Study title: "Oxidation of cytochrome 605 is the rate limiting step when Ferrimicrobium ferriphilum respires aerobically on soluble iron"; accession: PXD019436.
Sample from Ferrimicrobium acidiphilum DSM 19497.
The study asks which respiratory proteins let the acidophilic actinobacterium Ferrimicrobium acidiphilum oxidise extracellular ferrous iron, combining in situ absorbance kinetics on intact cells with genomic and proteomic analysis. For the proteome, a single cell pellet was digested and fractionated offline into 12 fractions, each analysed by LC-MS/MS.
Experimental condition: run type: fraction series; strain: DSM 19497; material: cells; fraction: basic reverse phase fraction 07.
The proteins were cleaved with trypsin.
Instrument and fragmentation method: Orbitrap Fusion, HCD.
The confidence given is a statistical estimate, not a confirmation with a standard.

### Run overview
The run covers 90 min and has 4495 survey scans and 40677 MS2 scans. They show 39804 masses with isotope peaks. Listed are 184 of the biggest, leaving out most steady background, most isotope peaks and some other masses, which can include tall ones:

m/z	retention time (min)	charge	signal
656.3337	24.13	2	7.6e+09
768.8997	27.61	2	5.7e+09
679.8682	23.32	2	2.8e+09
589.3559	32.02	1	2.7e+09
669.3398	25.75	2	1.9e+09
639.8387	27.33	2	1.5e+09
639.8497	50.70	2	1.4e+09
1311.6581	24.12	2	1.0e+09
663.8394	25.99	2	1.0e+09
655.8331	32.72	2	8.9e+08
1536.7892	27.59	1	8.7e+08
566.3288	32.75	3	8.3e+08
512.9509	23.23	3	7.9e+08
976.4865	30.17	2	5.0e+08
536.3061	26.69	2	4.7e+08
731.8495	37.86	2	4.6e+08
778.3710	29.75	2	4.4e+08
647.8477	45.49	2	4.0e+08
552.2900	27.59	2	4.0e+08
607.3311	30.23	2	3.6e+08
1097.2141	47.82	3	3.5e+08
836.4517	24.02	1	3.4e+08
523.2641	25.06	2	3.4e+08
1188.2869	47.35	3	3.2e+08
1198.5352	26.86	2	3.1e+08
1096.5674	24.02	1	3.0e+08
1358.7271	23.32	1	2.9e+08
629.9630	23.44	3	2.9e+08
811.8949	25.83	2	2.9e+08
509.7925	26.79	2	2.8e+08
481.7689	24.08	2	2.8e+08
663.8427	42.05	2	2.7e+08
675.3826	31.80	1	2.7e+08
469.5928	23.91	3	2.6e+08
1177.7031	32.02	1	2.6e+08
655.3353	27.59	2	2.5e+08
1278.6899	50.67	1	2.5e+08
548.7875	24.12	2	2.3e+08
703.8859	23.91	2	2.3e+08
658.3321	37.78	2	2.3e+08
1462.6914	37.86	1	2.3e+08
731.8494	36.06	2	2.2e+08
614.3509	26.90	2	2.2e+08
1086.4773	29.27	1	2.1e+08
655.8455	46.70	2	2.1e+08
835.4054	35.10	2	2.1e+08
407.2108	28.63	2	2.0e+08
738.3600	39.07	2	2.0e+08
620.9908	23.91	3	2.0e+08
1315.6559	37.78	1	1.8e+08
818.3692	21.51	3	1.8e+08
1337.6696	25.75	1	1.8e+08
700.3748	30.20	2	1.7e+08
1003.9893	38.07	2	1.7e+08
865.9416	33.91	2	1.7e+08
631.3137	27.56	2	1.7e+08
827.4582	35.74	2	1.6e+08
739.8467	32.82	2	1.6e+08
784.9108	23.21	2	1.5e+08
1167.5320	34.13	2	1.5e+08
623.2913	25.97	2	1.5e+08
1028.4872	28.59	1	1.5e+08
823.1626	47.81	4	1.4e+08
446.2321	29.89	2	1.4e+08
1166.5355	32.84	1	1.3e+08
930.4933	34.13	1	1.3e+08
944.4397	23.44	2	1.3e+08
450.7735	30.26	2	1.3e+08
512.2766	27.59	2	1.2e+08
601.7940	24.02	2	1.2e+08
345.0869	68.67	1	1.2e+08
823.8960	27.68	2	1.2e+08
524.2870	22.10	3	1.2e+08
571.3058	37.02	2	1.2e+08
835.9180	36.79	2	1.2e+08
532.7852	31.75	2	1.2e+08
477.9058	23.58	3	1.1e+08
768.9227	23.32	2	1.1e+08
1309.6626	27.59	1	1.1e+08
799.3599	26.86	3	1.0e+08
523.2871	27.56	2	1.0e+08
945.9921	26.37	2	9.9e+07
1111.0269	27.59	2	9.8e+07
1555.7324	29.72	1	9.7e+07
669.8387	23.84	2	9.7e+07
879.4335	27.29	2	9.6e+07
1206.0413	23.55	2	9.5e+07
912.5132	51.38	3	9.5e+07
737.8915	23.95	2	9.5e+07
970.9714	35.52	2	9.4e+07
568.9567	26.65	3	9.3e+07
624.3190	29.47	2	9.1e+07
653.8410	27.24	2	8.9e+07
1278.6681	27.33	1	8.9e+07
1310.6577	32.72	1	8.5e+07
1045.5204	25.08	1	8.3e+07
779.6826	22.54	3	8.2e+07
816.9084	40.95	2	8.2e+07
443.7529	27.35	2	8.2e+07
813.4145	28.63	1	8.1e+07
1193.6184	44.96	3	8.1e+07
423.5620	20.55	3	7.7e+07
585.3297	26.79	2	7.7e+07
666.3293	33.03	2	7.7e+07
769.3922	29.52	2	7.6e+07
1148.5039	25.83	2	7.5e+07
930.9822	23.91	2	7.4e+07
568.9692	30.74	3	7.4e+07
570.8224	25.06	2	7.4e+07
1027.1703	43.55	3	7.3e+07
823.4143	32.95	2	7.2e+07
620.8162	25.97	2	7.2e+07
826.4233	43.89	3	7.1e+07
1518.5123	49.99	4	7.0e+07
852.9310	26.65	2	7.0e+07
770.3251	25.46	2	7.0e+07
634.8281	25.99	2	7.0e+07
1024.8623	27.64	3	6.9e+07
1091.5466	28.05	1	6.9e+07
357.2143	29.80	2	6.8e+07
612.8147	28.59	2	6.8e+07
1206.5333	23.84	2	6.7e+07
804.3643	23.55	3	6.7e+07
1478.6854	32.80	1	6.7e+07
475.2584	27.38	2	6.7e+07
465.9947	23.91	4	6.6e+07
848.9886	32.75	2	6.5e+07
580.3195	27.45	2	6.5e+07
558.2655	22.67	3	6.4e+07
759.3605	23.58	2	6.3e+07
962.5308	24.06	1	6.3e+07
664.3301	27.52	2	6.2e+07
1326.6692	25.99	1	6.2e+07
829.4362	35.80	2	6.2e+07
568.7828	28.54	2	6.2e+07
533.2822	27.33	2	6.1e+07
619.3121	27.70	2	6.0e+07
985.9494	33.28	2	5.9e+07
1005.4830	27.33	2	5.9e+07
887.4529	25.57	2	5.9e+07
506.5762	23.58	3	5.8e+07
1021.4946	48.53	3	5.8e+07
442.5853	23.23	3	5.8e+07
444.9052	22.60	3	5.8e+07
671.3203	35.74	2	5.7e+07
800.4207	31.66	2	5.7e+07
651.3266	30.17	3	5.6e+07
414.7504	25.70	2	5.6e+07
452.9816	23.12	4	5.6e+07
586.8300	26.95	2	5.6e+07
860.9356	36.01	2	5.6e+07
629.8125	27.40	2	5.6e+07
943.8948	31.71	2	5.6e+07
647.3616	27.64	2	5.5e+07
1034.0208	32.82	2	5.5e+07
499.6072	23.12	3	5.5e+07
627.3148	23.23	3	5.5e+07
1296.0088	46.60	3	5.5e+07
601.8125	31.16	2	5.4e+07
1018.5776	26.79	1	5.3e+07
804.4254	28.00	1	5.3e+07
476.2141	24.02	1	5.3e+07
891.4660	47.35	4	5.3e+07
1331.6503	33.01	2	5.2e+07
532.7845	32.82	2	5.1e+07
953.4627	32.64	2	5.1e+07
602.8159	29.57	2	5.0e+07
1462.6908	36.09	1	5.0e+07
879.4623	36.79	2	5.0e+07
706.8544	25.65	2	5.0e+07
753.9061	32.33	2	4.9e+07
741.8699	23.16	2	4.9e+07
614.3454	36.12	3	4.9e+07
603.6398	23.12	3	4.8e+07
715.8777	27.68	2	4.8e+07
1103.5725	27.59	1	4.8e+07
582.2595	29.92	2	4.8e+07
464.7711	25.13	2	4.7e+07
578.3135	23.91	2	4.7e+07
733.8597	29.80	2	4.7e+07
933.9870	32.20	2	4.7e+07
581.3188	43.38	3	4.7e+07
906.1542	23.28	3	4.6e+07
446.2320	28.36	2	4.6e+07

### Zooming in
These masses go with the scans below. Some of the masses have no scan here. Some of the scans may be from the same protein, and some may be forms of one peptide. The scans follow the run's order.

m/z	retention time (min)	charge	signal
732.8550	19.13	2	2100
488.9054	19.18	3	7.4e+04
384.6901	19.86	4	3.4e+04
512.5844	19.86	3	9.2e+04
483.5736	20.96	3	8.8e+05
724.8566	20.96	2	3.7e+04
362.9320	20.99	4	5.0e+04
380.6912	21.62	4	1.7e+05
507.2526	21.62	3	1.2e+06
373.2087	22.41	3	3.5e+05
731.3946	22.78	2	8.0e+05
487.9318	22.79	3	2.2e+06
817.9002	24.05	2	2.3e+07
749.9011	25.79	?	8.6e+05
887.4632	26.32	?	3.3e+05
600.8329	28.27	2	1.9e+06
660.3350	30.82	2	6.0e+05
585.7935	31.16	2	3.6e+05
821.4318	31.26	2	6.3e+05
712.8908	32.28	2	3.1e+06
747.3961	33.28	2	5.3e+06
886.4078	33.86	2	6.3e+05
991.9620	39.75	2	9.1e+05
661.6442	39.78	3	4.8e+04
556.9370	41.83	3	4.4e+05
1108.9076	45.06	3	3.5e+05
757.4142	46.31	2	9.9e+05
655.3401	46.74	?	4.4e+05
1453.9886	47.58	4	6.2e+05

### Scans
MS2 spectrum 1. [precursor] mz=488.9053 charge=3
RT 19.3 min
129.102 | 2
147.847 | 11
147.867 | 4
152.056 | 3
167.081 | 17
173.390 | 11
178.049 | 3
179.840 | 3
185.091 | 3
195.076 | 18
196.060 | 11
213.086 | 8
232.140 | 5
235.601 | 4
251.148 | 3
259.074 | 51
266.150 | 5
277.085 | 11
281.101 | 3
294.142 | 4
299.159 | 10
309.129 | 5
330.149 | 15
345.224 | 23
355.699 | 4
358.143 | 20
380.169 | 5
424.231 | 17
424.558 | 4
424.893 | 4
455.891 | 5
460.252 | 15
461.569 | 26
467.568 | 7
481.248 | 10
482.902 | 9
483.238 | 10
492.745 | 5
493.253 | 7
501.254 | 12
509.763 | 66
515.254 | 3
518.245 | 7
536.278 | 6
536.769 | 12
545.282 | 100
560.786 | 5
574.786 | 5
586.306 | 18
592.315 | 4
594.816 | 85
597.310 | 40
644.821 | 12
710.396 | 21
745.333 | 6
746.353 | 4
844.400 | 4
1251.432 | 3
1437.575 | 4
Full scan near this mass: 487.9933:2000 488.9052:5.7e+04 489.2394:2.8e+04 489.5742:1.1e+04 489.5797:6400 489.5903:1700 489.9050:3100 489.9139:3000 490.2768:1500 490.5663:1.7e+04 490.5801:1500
First choice: EM(ox)VAGNHLHDIGR
Match confidence: 99%
From: Methionine aminopeptidase (map, A0A0D8FXP9)
What each peak is: 213.086: b2-CH4SO, 232.140: y2, 251.148: int(HL), 259.074: b2-H2O, 277.085: b2, 299.159: y5++, 309.129: int(GNH), 345.224: y3, 355.699: y6++, 358.143: b3-H2O, 380.169: int(AGNH), 424.231: y7++, 460.252: y4, 481.248: y8++, 482.902: precursor-H2O+++, 483.238: precursor-H2O+++ M+1, 501.254: y9-NH3++, 509.763: y9++, 536.278: y10-H2O++, 536.769: y10-NH3++, 545.282: y10++, 586.306: y11-NH3++, 594.816: y11++, 597.310: y5, 710.396: y6

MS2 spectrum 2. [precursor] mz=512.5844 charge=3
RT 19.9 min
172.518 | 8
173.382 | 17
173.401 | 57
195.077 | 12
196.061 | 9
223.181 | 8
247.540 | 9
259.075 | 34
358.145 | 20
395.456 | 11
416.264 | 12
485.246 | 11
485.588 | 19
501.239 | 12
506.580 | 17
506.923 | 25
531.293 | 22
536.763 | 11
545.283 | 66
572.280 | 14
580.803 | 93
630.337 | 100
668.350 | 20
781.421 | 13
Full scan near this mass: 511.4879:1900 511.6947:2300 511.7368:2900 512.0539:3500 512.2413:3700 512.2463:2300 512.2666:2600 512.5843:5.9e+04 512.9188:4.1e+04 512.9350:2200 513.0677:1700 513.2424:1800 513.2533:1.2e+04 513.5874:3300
Compared with scan 1, this peptide measures about 71.04 Da heavier. Shifted by that mass, divided by the ion's charge: that scan's y3 to 416.264 (y4 here), y4 to 531.293 (y5 here), y5 to 668.350 (y6 here), y9++ to 545.283 (y10++ here), y10++ to 580.803 (y11++ here).
First choice: EM(ox)VAGNHLHDIGRA
Match confidence: 99%
From: Methionine aminopeptidase (map, A0A0D8FXP9)
What each peak is: 259.075: b2-H2O, 358.145: b3-H2O, 416.264: y4, 506.580: precursor-H2O+++, 531.293: y5, 545.283: y10++, 580.803: y11++, 630.337: y12++, 668.350: y6

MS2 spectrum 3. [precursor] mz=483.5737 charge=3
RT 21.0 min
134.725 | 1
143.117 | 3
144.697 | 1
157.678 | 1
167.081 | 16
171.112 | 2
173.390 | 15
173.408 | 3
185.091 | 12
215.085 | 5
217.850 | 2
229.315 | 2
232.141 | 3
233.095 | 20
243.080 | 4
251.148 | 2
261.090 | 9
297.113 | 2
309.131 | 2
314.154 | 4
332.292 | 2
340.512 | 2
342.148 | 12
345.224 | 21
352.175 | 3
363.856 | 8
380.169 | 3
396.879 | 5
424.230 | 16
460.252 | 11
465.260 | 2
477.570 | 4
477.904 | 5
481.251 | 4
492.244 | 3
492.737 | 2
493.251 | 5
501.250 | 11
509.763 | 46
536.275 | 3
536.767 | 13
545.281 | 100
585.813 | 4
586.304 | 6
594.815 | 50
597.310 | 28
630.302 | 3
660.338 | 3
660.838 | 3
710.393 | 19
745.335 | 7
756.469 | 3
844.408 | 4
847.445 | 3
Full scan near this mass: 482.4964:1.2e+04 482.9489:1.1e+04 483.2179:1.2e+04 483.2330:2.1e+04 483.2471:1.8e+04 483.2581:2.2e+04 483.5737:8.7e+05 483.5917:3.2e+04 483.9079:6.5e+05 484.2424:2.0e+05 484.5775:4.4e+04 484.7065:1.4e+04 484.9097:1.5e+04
Compared with scan 1, this peptide measures about 15.99 Da lighter. Shared peaks include scan 1's y4, y5, y6, y7++, y8++, y9++, y10++ and y11++. Moved by the same mass: that scan's b2 to 261.090.
First choice: EMVAGNHLHDIGR
Match confidence: 99%
From: Methionine aminopeptidase (map, A0A0D8FXP9)
What each peak is: 143.117: int(VA-CO), 171.112: int(VA), 232.141: y2, 233.095: a2, 243.080: b2-H2O, 251.148: int(HL), 261.090: b2, 309.131: int(GNH), 342.148: b3-H2O, 345.224: y3, 363.856: y10+++, 380.169: int(AGNH), 396.879: y11+++, 424.230: y7++, 460.252: y4, 477.570: precursor-H2O+++, 477.904: precursor-NH3+++, 481.251: y8++, 501.250: y9-NH3++, 509.763: y9++, 536.275: y10-H2O++, 536.767: y10-NH3++, 545.281: y10++, 585.813: y11-H2O++, 586.304: y11-NH3++, 594.815: y11++, 597.310: y5, 660.338: y12++, 660.838: y12++ M+1, 710.393: y6, 847.445: y7

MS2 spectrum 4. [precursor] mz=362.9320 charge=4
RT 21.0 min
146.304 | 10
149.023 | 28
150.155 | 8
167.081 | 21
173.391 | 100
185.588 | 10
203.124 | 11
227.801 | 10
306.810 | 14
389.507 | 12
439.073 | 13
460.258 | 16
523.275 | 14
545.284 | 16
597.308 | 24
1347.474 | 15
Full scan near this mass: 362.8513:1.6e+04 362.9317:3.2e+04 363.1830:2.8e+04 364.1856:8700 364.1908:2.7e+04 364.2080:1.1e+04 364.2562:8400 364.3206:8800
The same neutral mass as scan 3, in a different charge state and at about the same time. The peaks in common include that scan's y4, y5 and y10++.
First choice: EMVAGNHLHDIGR
Match confidence: 90%
From: Methionine aminopeptidase (map, A0A0D8FXP9)
What each peak is: 460.258: y4, 545.284: y10++, 597.308: y5

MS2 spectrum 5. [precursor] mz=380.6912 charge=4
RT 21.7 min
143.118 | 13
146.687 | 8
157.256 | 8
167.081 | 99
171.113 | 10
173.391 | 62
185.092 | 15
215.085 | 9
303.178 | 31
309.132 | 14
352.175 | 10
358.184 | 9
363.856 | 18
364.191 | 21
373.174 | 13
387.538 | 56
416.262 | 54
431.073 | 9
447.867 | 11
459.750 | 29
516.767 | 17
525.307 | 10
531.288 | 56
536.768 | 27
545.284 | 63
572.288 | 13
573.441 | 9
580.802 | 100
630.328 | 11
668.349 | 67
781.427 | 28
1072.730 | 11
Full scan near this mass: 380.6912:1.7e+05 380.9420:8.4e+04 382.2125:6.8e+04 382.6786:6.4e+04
Against scan 2, the neutral mass is about 16.00 Da lighter. Recurring here: that scan's y4, y5, y6, y10++, y11++ and y12++.
First choice: EMVAGNHLHDIGRA
Match confidence: 99%
From: Methionine aminopeptidase (map, A0A0D8FXP9)
What each peak is: 143.118: int(VA-CO), 171.113: int(VA), 303.178: y3, 309.132: int(GNH), 363.856: y10+++, 364.191: y10+++ M+1, 387.538: y11+++, 416.262: y4, 459.750: y8++, 516.767: y9++, 531.288: y5, 536.768: y10-NH3++, 545.284: y10++, 572.288: y11-NH3++, 580.802: y11++, 630.328: y12++, 668.349: y6, 781.427: y7

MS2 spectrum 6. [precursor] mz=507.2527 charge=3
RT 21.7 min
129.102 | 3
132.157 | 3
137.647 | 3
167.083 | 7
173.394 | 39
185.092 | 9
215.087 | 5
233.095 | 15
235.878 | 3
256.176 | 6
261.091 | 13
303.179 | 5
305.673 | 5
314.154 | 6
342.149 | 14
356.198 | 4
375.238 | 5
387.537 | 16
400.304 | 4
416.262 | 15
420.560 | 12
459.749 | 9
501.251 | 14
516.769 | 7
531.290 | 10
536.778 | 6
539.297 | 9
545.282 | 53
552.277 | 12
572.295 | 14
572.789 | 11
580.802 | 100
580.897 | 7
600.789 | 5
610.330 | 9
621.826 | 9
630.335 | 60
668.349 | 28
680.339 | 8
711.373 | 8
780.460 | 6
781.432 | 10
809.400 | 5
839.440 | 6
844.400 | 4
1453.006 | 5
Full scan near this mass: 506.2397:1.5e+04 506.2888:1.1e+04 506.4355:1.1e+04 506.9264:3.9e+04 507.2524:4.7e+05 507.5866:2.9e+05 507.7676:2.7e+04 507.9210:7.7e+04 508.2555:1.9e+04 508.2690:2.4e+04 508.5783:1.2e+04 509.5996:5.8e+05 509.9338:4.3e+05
Same neutral mass as scan 5, in a different charge state and at about the same time. Shared peaks include that scan's y6, y7, y8++, y9++, y10++, y11++, y11+++ and y12++.
First choice: EMVAGNHLHDIGRA
Match confidence: 99%
From: Methionine aminopeptidase (map, A0A0D8FXP9)
What each peak is: 233.095: a2, 261.091: b2, 303.179: y3, 342.149: b3-H2O, 387.537: y11+++, 416.262: y4, 420.560: y12+++, 459.749: y8++, 501.251: precursor-H2O+++, 516.769: y9++, 531.290: y5, 545.282: y10++, 580.802: y11++, 621.826: y12-NH3++, 630.335: y12++, 668.349: y6, 781.432: y7

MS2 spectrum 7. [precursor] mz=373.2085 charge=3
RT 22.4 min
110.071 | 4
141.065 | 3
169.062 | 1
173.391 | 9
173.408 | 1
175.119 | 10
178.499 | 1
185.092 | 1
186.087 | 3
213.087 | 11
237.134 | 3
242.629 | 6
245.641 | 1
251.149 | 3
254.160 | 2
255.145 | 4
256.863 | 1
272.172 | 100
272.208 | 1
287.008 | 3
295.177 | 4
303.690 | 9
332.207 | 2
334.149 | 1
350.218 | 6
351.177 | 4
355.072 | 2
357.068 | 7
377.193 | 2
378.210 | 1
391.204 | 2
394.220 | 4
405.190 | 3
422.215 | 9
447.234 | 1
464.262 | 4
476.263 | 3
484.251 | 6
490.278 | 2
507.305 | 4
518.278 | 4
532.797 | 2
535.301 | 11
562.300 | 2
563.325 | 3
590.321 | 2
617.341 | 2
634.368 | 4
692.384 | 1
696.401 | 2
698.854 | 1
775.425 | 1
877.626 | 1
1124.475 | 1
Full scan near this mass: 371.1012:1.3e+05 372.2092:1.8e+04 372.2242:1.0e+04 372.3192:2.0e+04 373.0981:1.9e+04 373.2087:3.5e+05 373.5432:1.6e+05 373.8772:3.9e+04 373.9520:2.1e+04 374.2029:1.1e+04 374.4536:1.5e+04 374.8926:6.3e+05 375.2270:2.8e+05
First choice: ANVHLVPDPR
Match confidence: 99%
From: DNA integrity scanning protein DisA (disA, A0A0D8FUP1)
What each peak is: 110.071: immonium H, 169.062: b2-NH3, 175.119: y1, 185.092: int(PD-CO), 186.087: b2, 213.087: int(PD), 237.134: int(VH), 242.629: y4++, 251.149: int(HL), 254.160: y2-H2O, 255.145: y2-NH3, 272.172: y2, 350.218: int(VHL), 351.177: int(NVH), 394.220: a4, 405.190: b4-NH3, 422.215: b4, 464.262: int(NVHL), 484.251: y4, 507.305: a5, 535.301: b5, 617.341: b6-NH3, 634.368: b6, 696.401: y6

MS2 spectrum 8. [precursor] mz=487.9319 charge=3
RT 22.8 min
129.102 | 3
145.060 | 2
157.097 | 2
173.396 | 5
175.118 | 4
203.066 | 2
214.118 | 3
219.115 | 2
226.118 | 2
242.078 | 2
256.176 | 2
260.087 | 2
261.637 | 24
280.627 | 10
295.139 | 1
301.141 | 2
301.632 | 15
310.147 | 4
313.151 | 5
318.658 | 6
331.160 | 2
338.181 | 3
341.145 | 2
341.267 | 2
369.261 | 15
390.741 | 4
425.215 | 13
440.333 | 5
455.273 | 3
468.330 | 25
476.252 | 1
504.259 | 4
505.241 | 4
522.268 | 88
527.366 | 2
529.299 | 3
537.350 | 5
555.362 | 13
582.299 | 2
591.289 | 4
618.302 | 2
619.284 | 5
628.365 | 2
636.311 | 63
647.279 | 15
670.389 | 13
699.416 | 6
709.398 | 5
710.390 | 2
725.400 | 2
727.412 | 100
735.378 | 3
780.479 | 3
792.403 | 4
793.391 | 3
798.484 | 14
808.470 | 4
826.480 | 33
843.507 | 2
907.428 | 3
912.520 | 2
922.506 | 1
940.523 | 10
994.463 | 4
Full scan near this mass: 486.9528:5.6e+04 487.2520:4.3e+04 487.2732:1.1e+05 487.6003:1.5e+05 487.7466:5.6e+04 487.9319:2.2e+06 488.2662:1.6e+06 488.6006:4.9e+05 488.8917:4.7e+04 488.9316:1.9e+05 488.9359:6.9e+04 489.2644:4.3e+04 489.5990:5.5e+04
First choice: RVIVSN(deam)GVNPSYR
Match confidence: 99%
From: Putative glycine dehydrogenase (Decarboxylating) subunit 1 (gcvPA, A0A0D8FYA5)
What each peak is: 129.102: int(GV-CO), 157.097: int(GV), 175.118: y1, 203.066: int(SN(deam)), 214.118: int(VN), 242.078: int(SN(deam)G-H2O), 256.176: b2, 260.087: int(SN(deam)G), 261.637: y4++, 310.147: y5-NH3++, 318.658: y5++, 338.181: y2, 341.267: a3, 369.261: b3, 425.215: y3, 440.333: a4, 468.330: b4, 504.259: y4-H2O, 505.241: y4-NH3, 522.268: y4, 527.366: a5, 537.350: b5-H2O, 555.362: b5, 618.302: y5-H2O, 619.284: y5-NH3, 636.311: y5, 670.389: b6, 699.416: a7, 709.398: b7-H2O, 710.390: b7-NH3, 727.412: b7, 735.378: y6, 792.403: y7, 798.484: a8, 808.470: b8-H2O, 826.480: b8, 907.428: y8, 922.506: b9-H2O, 940.523: b9, 994.463: y9

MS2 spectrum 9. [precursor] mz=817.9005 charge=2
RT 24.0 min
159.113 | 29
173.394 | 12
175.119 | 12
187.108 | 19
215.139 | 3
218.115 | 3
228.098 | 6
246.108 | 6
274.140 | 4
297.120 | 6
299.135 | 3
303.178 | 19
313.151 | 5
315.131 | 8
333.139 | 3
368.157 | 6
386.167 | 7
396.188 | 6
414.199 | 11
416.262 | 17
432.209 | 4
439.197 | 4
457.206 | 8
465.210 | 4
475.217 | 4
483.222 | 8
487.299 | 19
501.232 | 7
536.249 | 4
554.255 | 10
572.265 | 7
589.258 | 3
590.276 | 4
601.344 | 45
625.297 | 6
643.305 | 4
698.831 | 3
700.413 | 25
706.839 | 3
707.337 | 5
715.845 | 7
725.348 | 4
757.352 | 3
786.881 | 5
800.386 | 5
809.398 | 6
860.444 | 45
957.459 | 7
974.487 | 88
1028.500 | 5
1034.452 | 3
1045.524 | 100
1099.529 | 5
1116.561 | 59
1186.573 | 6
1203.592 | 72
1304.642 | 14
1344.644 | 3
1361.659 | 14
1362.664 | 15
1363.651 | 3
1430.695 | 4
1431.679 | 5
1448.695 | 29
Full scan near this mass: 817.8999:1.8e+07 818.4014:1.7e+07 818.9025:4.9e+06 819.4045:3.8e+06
First choice: SVSGTSAANC(cam)VNALQR
Match confidence: 99%
From: Lipoprotein (FEAC_01830, A0A0D8FYD6)
What each peak is: 159.113: a2, 175.119: y1, 187.108: b2, 228.098: int(SGT-H2O), 246.108: int(SGT), 274.140: b3, 303.178: y2, 313.151: b4-H2O, 333.139: int(SGTS), 414.199: b5-H2O, 416.262: y3, 432.209: b5, 487.299: y4, 501.232: b6-H2O, 572.265: b7-H2O, 590.276: b7, 601.344: y5, 643.305: b8-H2O, 700.413: y6, 715.845: y14-H2O++, 757.352: b9-H2O, 860.444: y7, 957.459: y8-NH3, 974.487: y8, 1028.500: y9-NH3, 1034.452: b11, 1045.524: y9, 1099.529: y10-NH3, 1116.561: y10, 1186.573: y11-NH3, 1203.592: y11, 1304.642: y12, 1344.644: y13-NH3, 1361.659: y13, 1362.664: y13 M+1, 1430.695: y14-H2O, 1431.679: y14-NH3, 1448.695: y14

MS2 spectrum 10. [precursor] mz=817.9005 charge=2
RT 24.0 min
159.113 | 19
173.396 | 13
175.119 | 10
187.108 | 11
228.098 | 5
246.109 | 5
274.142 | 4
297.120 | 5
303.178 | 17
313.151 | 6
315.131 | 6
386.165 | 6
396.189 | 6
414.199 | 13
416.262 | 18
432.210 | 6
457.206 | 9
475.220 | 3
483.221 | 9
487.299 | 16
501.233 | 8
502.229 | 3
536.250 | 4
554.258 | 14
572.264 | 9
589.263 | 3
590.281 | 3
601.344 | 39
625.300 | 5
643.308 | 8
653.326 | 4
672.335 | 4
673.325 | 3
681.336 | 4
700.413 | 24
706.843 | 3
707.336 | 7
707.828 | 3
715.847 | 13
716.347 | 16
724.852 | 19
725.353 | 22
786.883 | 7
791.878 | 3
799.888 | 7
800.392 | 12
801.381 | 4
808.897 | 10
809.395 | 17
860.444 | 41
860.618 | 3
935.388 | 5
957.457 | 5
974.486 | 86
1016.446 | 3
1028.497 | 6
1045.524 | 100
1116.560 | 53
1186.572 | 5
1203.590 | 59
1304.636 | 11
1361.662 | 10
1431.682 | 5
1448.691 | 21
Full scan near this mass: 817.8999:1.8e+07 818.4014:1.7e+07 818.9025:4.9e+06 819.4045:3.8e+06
Same precursor as scan 9 and at about the same time. Shared peaks include scan 9's y7, y8, y9, y10, y11, y12, y13 and y14.
First choice: SVSGTSAANC(cam)VNALQR
Match confidence: 99%
From: Lipoprotein (FEAC_01830, A0A0D8FYD6)
What each peak is: 159.113: a2, 175.119: y1, 187.108: b2, 228.098: int(SGT-H2O), 246.109: int(SGT), 274.142: b3, 303.178: y2, 313.151: b4-H2O, 414.199: b5-H2O, 416.262: y3, 432.210: b5, 487.299: y4, 501.233: b6-H2O, 572.264: b7-H2O, 590.281: b7, 601.344: y5, 643.308: b8-H2O, 672.335: y13-H2O++, 681.336: y13++, 700.413: y6, 715.847: y14-H2O++, 716.347: y14-H2O++ M+1, 724.852: y14++, 725.353: y14++ M+1, 808.897: precursor-H2O++, 809.395: precursor-NH3++, 860.444: y7, 935.388: b10, 957.457: y8-NH3, 974.486: y8, 1016.446: b11-H2O, 1028.497: y9-NH3, 1045.524: y9, 1116.560: y10, 1186.572: y11-NH3, 1203.590: y11, 1304.636: y12, 1361.662: y13, 1431.682: y14-NH3, 1448.691: y14

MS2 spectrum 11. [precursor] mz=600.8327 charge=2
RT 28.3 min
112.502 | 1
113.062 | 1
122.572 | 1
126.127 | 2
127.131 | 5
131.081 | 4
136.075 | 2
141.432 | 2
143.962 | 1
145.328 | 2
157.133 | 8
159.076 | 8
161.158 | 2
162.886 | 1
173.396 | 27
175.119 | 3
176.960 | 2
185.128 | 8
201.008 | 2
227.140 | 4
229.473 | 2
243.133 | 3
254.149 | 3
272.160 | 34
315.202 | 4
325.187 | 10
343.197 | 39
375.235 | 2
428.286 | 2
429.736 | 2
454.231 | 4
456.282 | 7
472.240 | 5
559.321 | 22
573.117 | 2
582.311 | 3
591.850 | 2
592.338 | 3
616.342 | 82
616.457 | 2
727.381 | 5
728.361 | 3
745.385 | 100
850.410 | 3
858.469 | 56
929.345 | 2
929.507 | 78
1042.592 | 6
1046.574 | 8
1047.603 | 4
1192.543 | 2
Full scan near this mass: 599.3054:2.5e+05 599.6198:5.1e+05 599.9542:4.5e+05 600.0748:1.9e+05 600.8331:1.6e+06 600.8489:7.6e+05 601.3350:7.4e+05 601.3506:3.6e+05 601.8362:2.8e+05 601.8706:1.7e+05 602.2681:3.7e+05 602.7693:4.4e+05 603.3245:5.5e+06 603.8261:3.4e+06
First choice: SAIAIEGPSSLR
Match confidence: 99%
From: 1-deoxy-D-xylulose-5-phosphate synthase (dxs, A0A0D8FYS9)
What each peak is: 131.081: a2, 157.133: int(AI-CO), 159.076: b2, 175.119: y1, 185.128: int(AI), 243.133: int(IE), 254.149: b3-H2O, 272.160: b3, 315.202: a4, 325.187: b4-H2O, 343.197: b4, 375.235: y3, 428.286: a5, 429.736: y8++, 456.282: b5, 559.321: y5, 616.342: y6, 727.381: y7-H2O, 728.361: y7-NH3, 745.385: y7, 858.469: y8, 929.507: y9, 1042.592: y10

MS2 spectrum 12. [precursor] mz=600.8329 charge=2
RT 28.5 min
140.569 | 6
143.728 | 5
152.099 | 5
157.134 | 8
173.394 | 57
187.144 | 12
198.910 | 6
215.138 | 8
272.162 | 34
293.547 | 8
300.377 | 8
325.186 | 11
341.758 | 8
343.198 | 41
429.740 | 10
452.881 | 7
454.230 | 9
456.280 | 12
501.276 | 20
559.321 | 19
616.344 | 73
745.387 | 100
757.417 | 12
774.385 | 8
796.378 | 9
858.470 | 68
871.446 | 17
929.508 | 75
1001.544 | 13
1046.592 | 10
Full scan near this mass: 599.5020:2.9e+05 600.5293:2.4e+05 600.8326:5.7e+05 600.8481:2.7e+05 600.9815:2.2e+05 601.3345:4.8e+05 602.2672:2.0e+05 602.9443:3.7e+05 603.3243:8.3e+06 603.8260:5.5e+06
The same precursor as scan 11 and at about the same time. The peaks in common include that scan's b4, b5, y5, y6, y7, y8, y8++ and y9.
First choice: SAIAIEGPSSLR
Match confidence: 90%
From: 1-deoxy-D-xylulose-5-phosphate synthase (dxs, A0A0D8FYS9)
What each peak is: 272.162: b3, 325.186: b4-H2O, 343.198: b4, 429.740: y8++, 456.280: b5, 559.321: y5, 616.344: y6, 745.387: y7, 858.470: y8, 929.508: y9

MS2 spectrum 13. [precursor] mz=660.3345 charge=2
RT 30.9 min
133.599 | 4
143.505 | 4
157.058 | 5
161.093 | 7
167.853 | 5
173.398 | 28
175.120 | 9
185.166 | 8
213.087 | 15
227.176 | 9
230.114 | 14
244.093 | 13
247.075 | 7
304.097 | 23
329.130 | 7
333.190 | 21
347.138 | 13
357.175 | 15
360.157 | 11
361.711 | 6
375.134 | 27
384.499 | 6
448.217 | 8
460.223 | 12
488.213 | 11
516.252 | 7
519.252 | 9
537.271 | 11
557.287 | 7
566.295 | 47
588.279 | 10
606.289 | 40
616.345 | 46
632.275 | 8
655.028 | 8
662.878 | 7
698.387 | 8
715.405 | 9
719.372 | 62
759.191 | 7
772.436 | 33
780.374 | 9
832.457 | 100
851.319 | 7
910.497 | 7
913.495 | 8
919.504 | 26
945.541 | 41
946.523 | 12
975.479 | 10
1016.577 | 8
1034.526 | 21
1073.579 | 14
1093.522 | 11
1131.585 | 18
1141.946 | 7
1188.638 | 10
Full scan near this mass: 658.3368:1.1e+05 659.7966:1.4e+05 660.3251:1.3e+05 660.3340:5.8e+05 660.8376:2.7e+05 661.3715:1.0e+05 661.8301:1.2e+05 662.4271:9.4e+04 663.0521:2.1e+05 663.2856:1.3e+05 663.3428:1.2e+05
First choice: MDGAIILSAN(deam)GTR
Match confidence: 99%
From: DNA integrity scanning protein DisA (disA, A0A0D8FUP1)
What each peak is: 175.120: y1, 227.176: int(II), 244.093: int(DGA), 247.075: b2, 304.097: b3, 333.190: y3, 347.138: a4, 375.134: b4, 448.217: y4, 460.223: a5, 488.213: b5, 519.252: y5, 588.279: y6-H2O, 606.289: y6, 719.372: y7, 832.457: y8, 945.541: y9, 1016.577: y10, 1188.638: y12

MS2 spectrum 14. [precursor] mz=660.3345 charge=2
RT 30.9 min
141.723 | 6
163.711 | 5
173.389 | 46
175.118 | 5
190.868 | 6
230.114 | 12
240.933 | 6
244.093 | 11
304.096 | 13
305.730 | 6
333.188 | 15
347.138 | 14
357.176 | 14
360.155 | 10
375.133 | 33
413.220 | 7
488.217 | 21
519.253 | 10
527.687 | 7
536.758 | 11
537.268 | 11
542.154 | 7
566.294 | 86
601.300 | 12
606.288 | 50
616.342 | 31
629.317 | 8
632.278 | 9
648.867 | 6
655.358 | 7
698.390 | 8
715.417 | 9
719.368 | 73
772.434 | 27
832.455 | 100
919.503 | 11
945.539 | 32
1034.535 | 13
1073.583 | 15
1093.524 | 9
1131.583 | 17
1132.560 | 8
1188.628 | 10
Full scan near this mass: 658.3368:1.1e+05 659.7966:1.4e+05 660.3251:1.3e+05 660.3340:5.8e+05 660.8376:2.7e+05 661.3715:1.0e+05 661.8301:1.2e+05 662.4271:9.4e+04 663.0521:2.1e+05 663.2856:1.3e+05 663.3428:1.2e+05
Same precursor as scan 13 and at about the same time. Recurring here: that scan's y1, y3, y5, y6, y7, y8, y9 and y12.
First choice: MDGAIILSAN(deam)GTR
Match confidence: 98%
From: DNA integrity scanning protein DisA (disA, A0A0D8FUP1)
What each peak is: 175.118: y1, 244.093: int(DGA), 304.096: b3, 333.188: y3, 347.138: a4, 357.176: int(DGAI), 375.133: b4, 488.217: b5, 519.253: y5, 601.300: b6, 606.288: y6, 719.368: y7, 832.455: y8, 945.539: y9, 1073.583: y11, 1188.628: y12

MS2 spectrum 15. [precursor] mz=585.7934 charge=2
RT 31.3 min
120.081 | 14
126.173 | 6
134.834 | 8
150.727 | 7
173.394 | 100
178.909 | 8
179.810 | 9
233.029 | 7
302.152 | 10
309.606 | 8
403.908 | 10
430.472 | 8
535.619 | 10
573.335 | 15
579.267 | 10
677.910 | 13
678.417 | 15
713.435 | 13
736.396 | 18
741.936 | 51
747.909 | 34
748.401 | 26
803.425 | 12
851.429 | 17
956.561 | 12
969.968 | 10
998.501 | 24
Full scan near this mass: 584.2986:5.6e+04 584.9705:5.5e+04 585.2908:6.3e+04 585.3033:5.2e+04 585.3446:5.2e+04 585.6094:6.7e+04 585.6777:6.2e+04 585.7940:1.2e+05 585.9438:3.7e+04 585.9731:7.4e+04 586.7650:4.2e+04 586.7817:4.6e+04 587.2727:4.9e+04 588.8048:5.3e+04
First choice: ATFDYAVIDR
Match confidence: 90%
From: Putative dihydroneopterin aldolase (folB, A0A0D8FUL9)
What each peak is: 120.081: immonium F, 302.152: b3-H2O, 573.335: y5, 736.396: y6, 851.429: y7, 998.501: y8

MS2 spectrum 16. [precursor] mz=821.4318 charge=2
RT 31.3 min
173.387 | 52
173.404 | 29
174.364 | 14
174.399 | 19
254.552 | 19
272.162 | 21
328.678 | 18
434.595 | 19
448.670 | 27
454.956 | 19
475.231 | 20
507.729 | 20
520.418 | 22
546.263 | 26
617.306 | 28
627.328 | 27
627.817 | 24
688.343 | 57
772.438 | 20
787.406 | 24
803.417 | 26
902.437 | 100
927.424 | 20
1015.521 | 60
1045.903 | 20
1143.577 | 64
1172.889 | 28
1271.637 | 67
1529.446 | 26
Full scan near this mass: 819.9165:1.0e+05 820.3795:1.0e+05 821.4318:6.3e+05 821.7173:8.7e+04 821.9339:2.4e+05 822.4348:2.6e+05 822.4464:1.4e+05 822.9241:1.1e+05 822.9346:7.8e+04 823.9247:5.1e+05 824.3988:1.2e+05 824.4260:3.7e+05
First choice: ASIVQQIDVAAAN(deam)GQR
Match confidence: 65%
Alternatives: ASIVQQIDVAAANGQ(deam)R (30%)
The peaks do not settle the modification site.
From: Cobalt-precorrin-5B C(1)-methyltransferase (cbiD, A0A0D8FYE3)
What each peak is, taking the likeliest candidate: 272.162: b3, 475.231: y4, 546.263: y5, 617.306: y6, 627.328: y12-H2O++, 627.817: y12-NH3++, 688.343: y7, 787.406: y8, 902.437: y9, 1015.521: y10, 1143.577: y11, 1271.637: y12

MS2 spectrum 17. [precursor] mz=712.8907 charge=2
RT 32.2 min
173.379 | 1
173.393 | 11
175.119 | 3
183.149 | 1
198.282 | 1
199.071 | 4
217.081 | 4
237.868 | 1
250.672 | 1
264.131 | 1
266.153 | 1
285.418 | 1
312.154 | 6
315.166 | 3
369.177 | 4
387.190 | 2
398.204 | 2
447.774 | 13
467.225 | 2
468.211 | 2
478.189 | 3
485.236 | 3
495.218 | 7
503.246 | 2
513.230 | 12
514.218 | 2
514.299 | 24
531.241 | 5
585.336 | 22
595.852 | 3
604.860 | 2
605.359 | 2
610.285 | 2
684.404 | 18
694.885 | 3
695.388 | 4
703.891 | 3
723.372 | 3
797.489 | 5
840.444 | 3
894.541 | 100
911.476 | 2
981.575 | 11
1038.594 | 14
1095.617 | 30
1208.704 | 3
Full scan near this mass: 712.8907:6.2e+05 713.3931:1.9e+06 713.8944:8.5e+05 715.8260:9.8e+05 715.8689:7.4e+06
First choice: ESLGGSPIVAPLER
Match confidence: 99%
From: DNA integrity scanning protein DisA (disA, A0A0D8FUP1)
What each peak is: 175.119: y1, 199.071: b2-H2O, 217.081: b2, 312.154: b3-H2O, 315.166: int(SLGG), 369.177: b4-H2O, 387.190: b4, 447.774: y8++, 503.246: a6, 513.230: b6-H2O, 514.299: y4, 531.241: b6, 585.336: y5, 595.852: y12-H2O++, 604.860: y12++, 605.359: y12++ M+1, 610.285: b7-H2O, 684.404: y6, 703.891: precursor-H2O++, 723.372: b8-H2O, 797.489: y7, 840.444: b9, 894.541: y8, 911.476: b10, 981.575: y9, 1038.594: y10, 1095.617: y11, 1208.704: y12

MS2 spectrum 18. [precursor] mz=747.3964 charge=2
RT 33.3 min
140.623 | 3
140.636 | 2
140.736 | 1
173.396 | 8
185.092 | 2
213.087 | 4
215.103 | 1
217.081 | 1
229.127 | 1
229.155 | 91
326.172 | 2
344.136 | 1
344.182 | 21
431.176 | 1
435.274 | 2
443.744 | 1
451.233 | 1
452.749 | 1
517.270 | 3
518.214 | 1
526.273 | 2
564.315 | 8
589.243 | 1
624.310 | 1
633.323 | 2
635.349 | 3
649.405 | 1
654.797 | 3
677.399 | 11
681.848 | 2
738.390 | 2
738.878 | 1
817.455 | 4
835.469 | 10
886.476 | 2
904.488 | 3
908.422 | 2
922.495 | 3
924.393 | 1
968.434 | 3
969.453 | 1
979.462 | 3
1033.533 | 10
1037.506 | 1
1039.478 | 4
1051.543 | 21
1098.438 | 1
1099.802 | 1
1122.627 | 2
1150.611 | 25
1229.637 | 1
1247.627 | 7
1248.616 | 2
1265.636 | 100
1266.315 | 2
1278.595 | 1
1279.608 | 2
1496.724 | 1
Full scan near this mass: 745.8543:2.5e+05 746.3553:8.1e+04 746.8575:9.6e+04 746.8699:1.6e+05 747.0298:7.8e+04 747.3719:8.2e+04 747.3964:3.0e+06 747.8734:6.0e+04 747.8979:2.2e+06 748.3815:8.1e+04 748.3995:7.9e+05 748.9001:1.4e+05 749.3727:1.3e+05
First choice: ILAHELASSEVDPL
Match confidence: 99%
From: ATP synthase subunit b (atpF, A0A0D8FWR0)
What each peak is: 185.092: int(DP-CO), 213.087: int(DP), 215.103: int(VD), 217.081: int(SE), 229.155: y2, 326.172: y3-H2O, 344.182: y3, 431.176: int(SEVD), 435.274: b4, 451.233: int(LAHE), 452.749: b9-H2O++, 517.270: b10-H2O++, 526.273: b10++, 564.315: b5, 633.323: b12++, 649.405: a6, 677.399: b6, 681.848: b13++, 738.390: precursor-H2O++, 738.878: precursor-NH3++, 817.455: b8-H2O, 835.469: b8, 904.488: b9-H2O, 922.495: b9, 1033.533: b10-H2O, 1051.543: b10, 1150.611: b11, 1247.627: b12-H2O, 1265.636: b12

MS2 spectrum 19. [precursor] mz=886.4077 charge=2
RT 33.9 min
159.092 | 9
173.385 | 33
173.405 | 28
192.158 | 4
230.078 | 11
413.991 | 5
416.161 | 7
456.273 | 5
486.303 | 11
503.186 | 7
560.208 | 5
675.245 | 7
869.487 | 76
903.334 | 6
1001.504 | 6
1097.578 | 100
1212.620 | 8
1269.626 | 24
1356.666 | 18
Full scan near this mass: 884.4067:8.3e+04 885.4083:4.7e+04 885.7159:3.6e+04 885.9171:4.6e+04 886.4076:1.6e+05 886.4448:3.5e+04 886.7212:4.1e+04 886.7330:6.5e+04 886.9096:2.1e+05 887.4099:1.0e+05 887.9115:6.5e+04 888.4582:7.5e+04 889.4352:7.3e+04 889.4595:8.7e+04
First choice: NN(deam)WSGDPMPGGATPTLR
Match confidence: 50%
Alternatives: N(deam)NWSGDPMPGGATPTLR (40%)
The peaks do not settle the modification site.
From: LysM domain protein (FEAC_27610, A0A0D8FQV6)
What each peak is, taking the likeliest candidate: 159.092: immonium W, 230.078: b2, 416.161: b3, 486.303: y4, 503.186: b4, 560.208: b5, 675.245: b6, 869.487: y9, 903.334: b8, 1097.578: y11, 1212.620: y12, 1269.626: y13, 1356.666: y14

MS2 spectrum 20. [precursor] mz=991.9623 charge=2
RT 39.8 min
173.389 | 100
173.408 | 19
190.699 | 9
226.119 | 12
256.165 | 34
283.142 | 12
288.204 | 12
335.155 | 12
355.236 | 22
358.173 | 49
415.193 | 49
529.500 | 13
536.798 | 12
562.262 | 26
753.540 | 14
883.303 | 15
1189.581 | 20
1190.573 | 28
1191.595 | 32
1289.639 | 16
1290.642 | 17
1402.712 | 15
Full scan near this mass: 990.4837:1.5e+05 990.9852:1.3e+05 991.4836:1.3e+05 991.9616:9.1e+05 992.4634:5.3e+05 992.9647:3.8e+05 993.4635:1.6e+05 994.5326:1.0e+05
First choice: AALVLAQYEEDM(ox)AFGPQN
Match confidence: 90%
From: LysM domain protein (FEAC_27610, A0A0D8FQV6)
What each peak is: 256.165: b3, 283.142: int(GPQ), 355.236: b4, 358.173: y3, 415.193: y4, 562.262: y5

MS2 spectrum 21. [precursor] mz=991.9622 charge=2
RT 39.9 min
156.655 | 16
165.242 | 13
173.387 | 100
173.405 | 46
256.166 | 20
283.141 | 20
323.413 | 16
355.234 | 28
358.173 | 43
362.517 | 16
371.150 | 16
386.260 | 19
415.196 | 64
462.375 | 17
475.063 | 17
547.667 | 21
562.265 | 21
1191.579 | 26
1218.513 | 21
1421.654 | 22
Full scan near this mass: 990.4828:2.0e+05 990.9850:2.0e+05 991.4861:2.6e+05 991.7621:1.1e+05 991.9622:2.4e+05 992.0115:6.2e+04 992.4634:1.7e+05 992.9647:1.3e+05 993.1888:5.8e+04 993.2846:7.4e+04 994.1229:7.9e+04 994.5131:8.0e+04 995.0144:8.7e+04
The same precursor as scan 20 and at about the same time. Recurring here: that scan's b3, b4, y3, y4 and y5.
First choice: AALVLAQYEEDM(ox)AFGPQN
Match confidence: 90%
From: LysM domain protein (FEAC_27610, A0A0D8FQV6)
What each peak is: 256.166: b3, 283.141: int(GPQ), 355.234: b4, 358.173: y3, 415.196: y4, 562.265: y5, 1421.654: b13

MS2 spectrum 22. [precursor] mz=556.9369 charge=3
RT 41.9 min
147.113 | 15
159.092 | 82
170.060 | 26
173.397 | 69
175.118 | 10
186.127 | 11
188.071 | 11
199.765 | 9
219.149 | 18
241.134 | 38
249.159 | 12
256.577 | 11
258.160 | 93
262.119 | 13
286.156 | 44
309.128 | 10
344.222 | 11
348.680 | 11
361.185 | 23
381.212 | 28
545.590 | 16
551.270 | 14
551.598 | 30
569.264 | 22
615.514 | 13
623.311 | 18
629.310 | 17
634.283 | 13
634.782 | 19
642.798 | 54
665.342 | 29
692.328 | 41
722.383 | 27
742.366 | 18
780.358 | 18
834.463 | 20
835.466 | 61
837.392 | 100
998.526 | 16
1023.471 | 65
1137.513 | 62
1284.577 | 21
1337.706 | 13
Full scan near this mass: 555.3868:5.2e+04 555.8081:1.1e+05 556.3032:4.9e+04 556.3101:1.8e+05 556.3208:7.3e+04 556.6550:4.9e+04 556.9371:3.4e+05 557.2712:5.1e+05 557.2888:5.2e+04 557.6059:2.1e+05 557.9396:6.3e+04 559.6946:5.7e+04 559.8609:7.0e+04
First choice: WVVFNWGDFHSFK
Match confidence: 99%
From: LysM domain protein (FEAC_27610, A0A0D8FQV6)
What each peak is: 147.113: y1, 159.092: immonium W, 258.160: a2, 262.119: int(FN), 286.156: b2, 361.185: int(VFN), 381.212: y3, 569.264: y9++, 629.310: b5-NH3, 634.283: y10-NH3++, 634.782: y10-NH3++ M+1, 642.798: y10++, 665.342: y5, 692.328: y11++, 837.392: y7, 1023.471: y8, 1137.513: y9, 1284.577: y10

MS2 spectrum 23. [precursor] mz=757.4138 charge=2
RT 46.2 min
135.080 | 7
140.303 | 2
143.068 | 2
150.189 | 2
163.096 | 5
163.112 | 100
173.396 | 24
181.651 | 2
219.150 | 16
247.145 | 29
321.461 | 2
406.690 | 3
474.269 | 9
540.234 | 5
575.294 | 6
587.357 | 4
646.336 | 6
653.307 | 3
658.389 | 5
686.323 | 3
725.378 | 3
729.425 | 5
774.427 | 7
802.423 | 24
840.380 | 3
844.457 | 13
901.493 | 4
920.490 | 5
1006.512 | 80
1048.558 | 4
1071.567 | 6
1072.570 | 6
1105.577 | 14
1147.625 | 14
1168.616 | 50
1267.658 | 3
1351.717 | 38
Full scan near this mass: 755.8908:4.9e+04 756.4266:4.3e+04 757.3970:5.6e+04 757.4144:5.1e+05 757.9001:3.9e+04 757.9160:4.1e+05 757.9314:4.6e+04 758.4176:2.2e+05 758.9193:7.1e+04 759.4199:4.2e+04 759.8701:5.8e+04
First choice: AKLDELEGALQQAK
Match confidence: 90%
What each peak is: 474.269: y4, 587.357: y5, 658.389: y6, 844.457: y8, 1168.616: b11

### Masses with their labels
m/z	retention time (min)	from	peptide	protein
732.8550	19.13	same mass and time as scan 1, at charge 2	EM(ox)VAGNHLHDIGR	map
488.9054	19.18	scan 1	EM(ox)VAGNHLHDIGR	map
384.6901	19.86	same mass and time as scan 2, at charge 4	EM(ox)VAGNHLHDIGRA	map
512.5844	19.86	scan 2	EM(ox)VAGNHLHDIGRA	map
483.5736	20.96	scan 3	EMVAGNHLHDIGR	map
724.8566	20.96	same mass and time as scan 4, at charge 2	EMVAGNHLHDIGR	map
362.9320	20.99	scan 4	EMVAGNHLHDIGR	map
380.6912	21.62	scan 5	EMVAGNHLHDIGRA	map
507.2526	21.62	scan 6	EMVAGNHLHDIGRA	map
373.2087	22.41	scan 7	ANVHLVPDPR	disA
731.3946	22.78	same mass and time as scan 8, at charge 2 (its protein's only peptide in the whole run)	RVIVSN(deam)GVNPSYR	gcvPA (rests on one peptide)
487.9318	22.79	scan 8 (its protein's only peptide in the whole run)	RVIVSN(deam)GVNPSYR	gcvPA (rests on one peptide)
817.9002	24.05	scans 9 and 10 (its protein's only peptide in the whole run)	SVSGTSAANC(cam)VNALQR	Lipoprotein (A0A0D8FYD6) (rests on one peptide)
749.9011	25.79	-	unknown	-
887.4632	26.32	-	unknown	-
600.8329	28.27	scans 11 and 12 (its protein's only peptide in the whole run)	SAIAIEGPSSLR	dxs (rests on one peptide)
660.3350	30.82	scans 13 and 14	MDGAIILSAN(deam)GTR	disA
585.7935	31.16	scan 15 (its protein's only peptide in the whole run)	ATFDYAVIDR	folB (rests on one peptide)
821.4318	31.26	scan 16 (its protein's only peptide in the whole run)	ASIVQQIDVAAAN(deam)GQR (site uncertain)	cbiD (rests on one peptide)
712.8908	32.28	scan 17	ESLGGSPIVAPLER	disA
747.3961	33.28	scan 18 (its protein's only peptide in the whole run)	ILAHELASSEVDPL	atpF (rests on one peptide)
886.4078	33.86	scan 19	NN(deam)WSGDPMPGGATPTLR (site uncertain)	LysM domain protein (A0A0D8FQV6)
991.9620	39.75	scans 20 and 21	AALVLAQYEEDM(ox)AFGPQN	LysM domain protein (A0A0D8FQV6)
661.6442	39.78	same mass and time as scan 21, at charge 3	AALVLAQYEEDM(ox)AFGPQN	LysM domain protein (A0A0D8FQV6)
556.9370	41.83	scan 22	WVVFNWGDFHSFK	LysM domain protein (A0A0D8FQV6)
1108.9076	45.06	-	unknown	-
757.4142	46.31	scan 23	AKLDELEGALQQAK	-
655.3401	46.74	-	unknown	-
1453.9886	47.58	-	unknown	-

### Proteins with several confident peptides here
- Scans 1, 2, 3, 4, 5 and 6: 2 peptides of Methionine aminopeptidase (map, A0A0D8FXP9). These scans cover residues 135-148 of its 251 residues.
- Scans 7, 13, 14 and 17: 3 peptides of DNA integrity scanning protein DisA (disA, A0A0D8FUP1). These scans cover residues 71-83, 87-96 and 353-366 of its 366 residues.
- Scans 19, 20, 21 and 22: 3 peptides of LysM domain protein (FEAC_27610, A0A0D8FQV6). These scans cover residues 33-49, 104-116 and 140-157 of its 218 residues.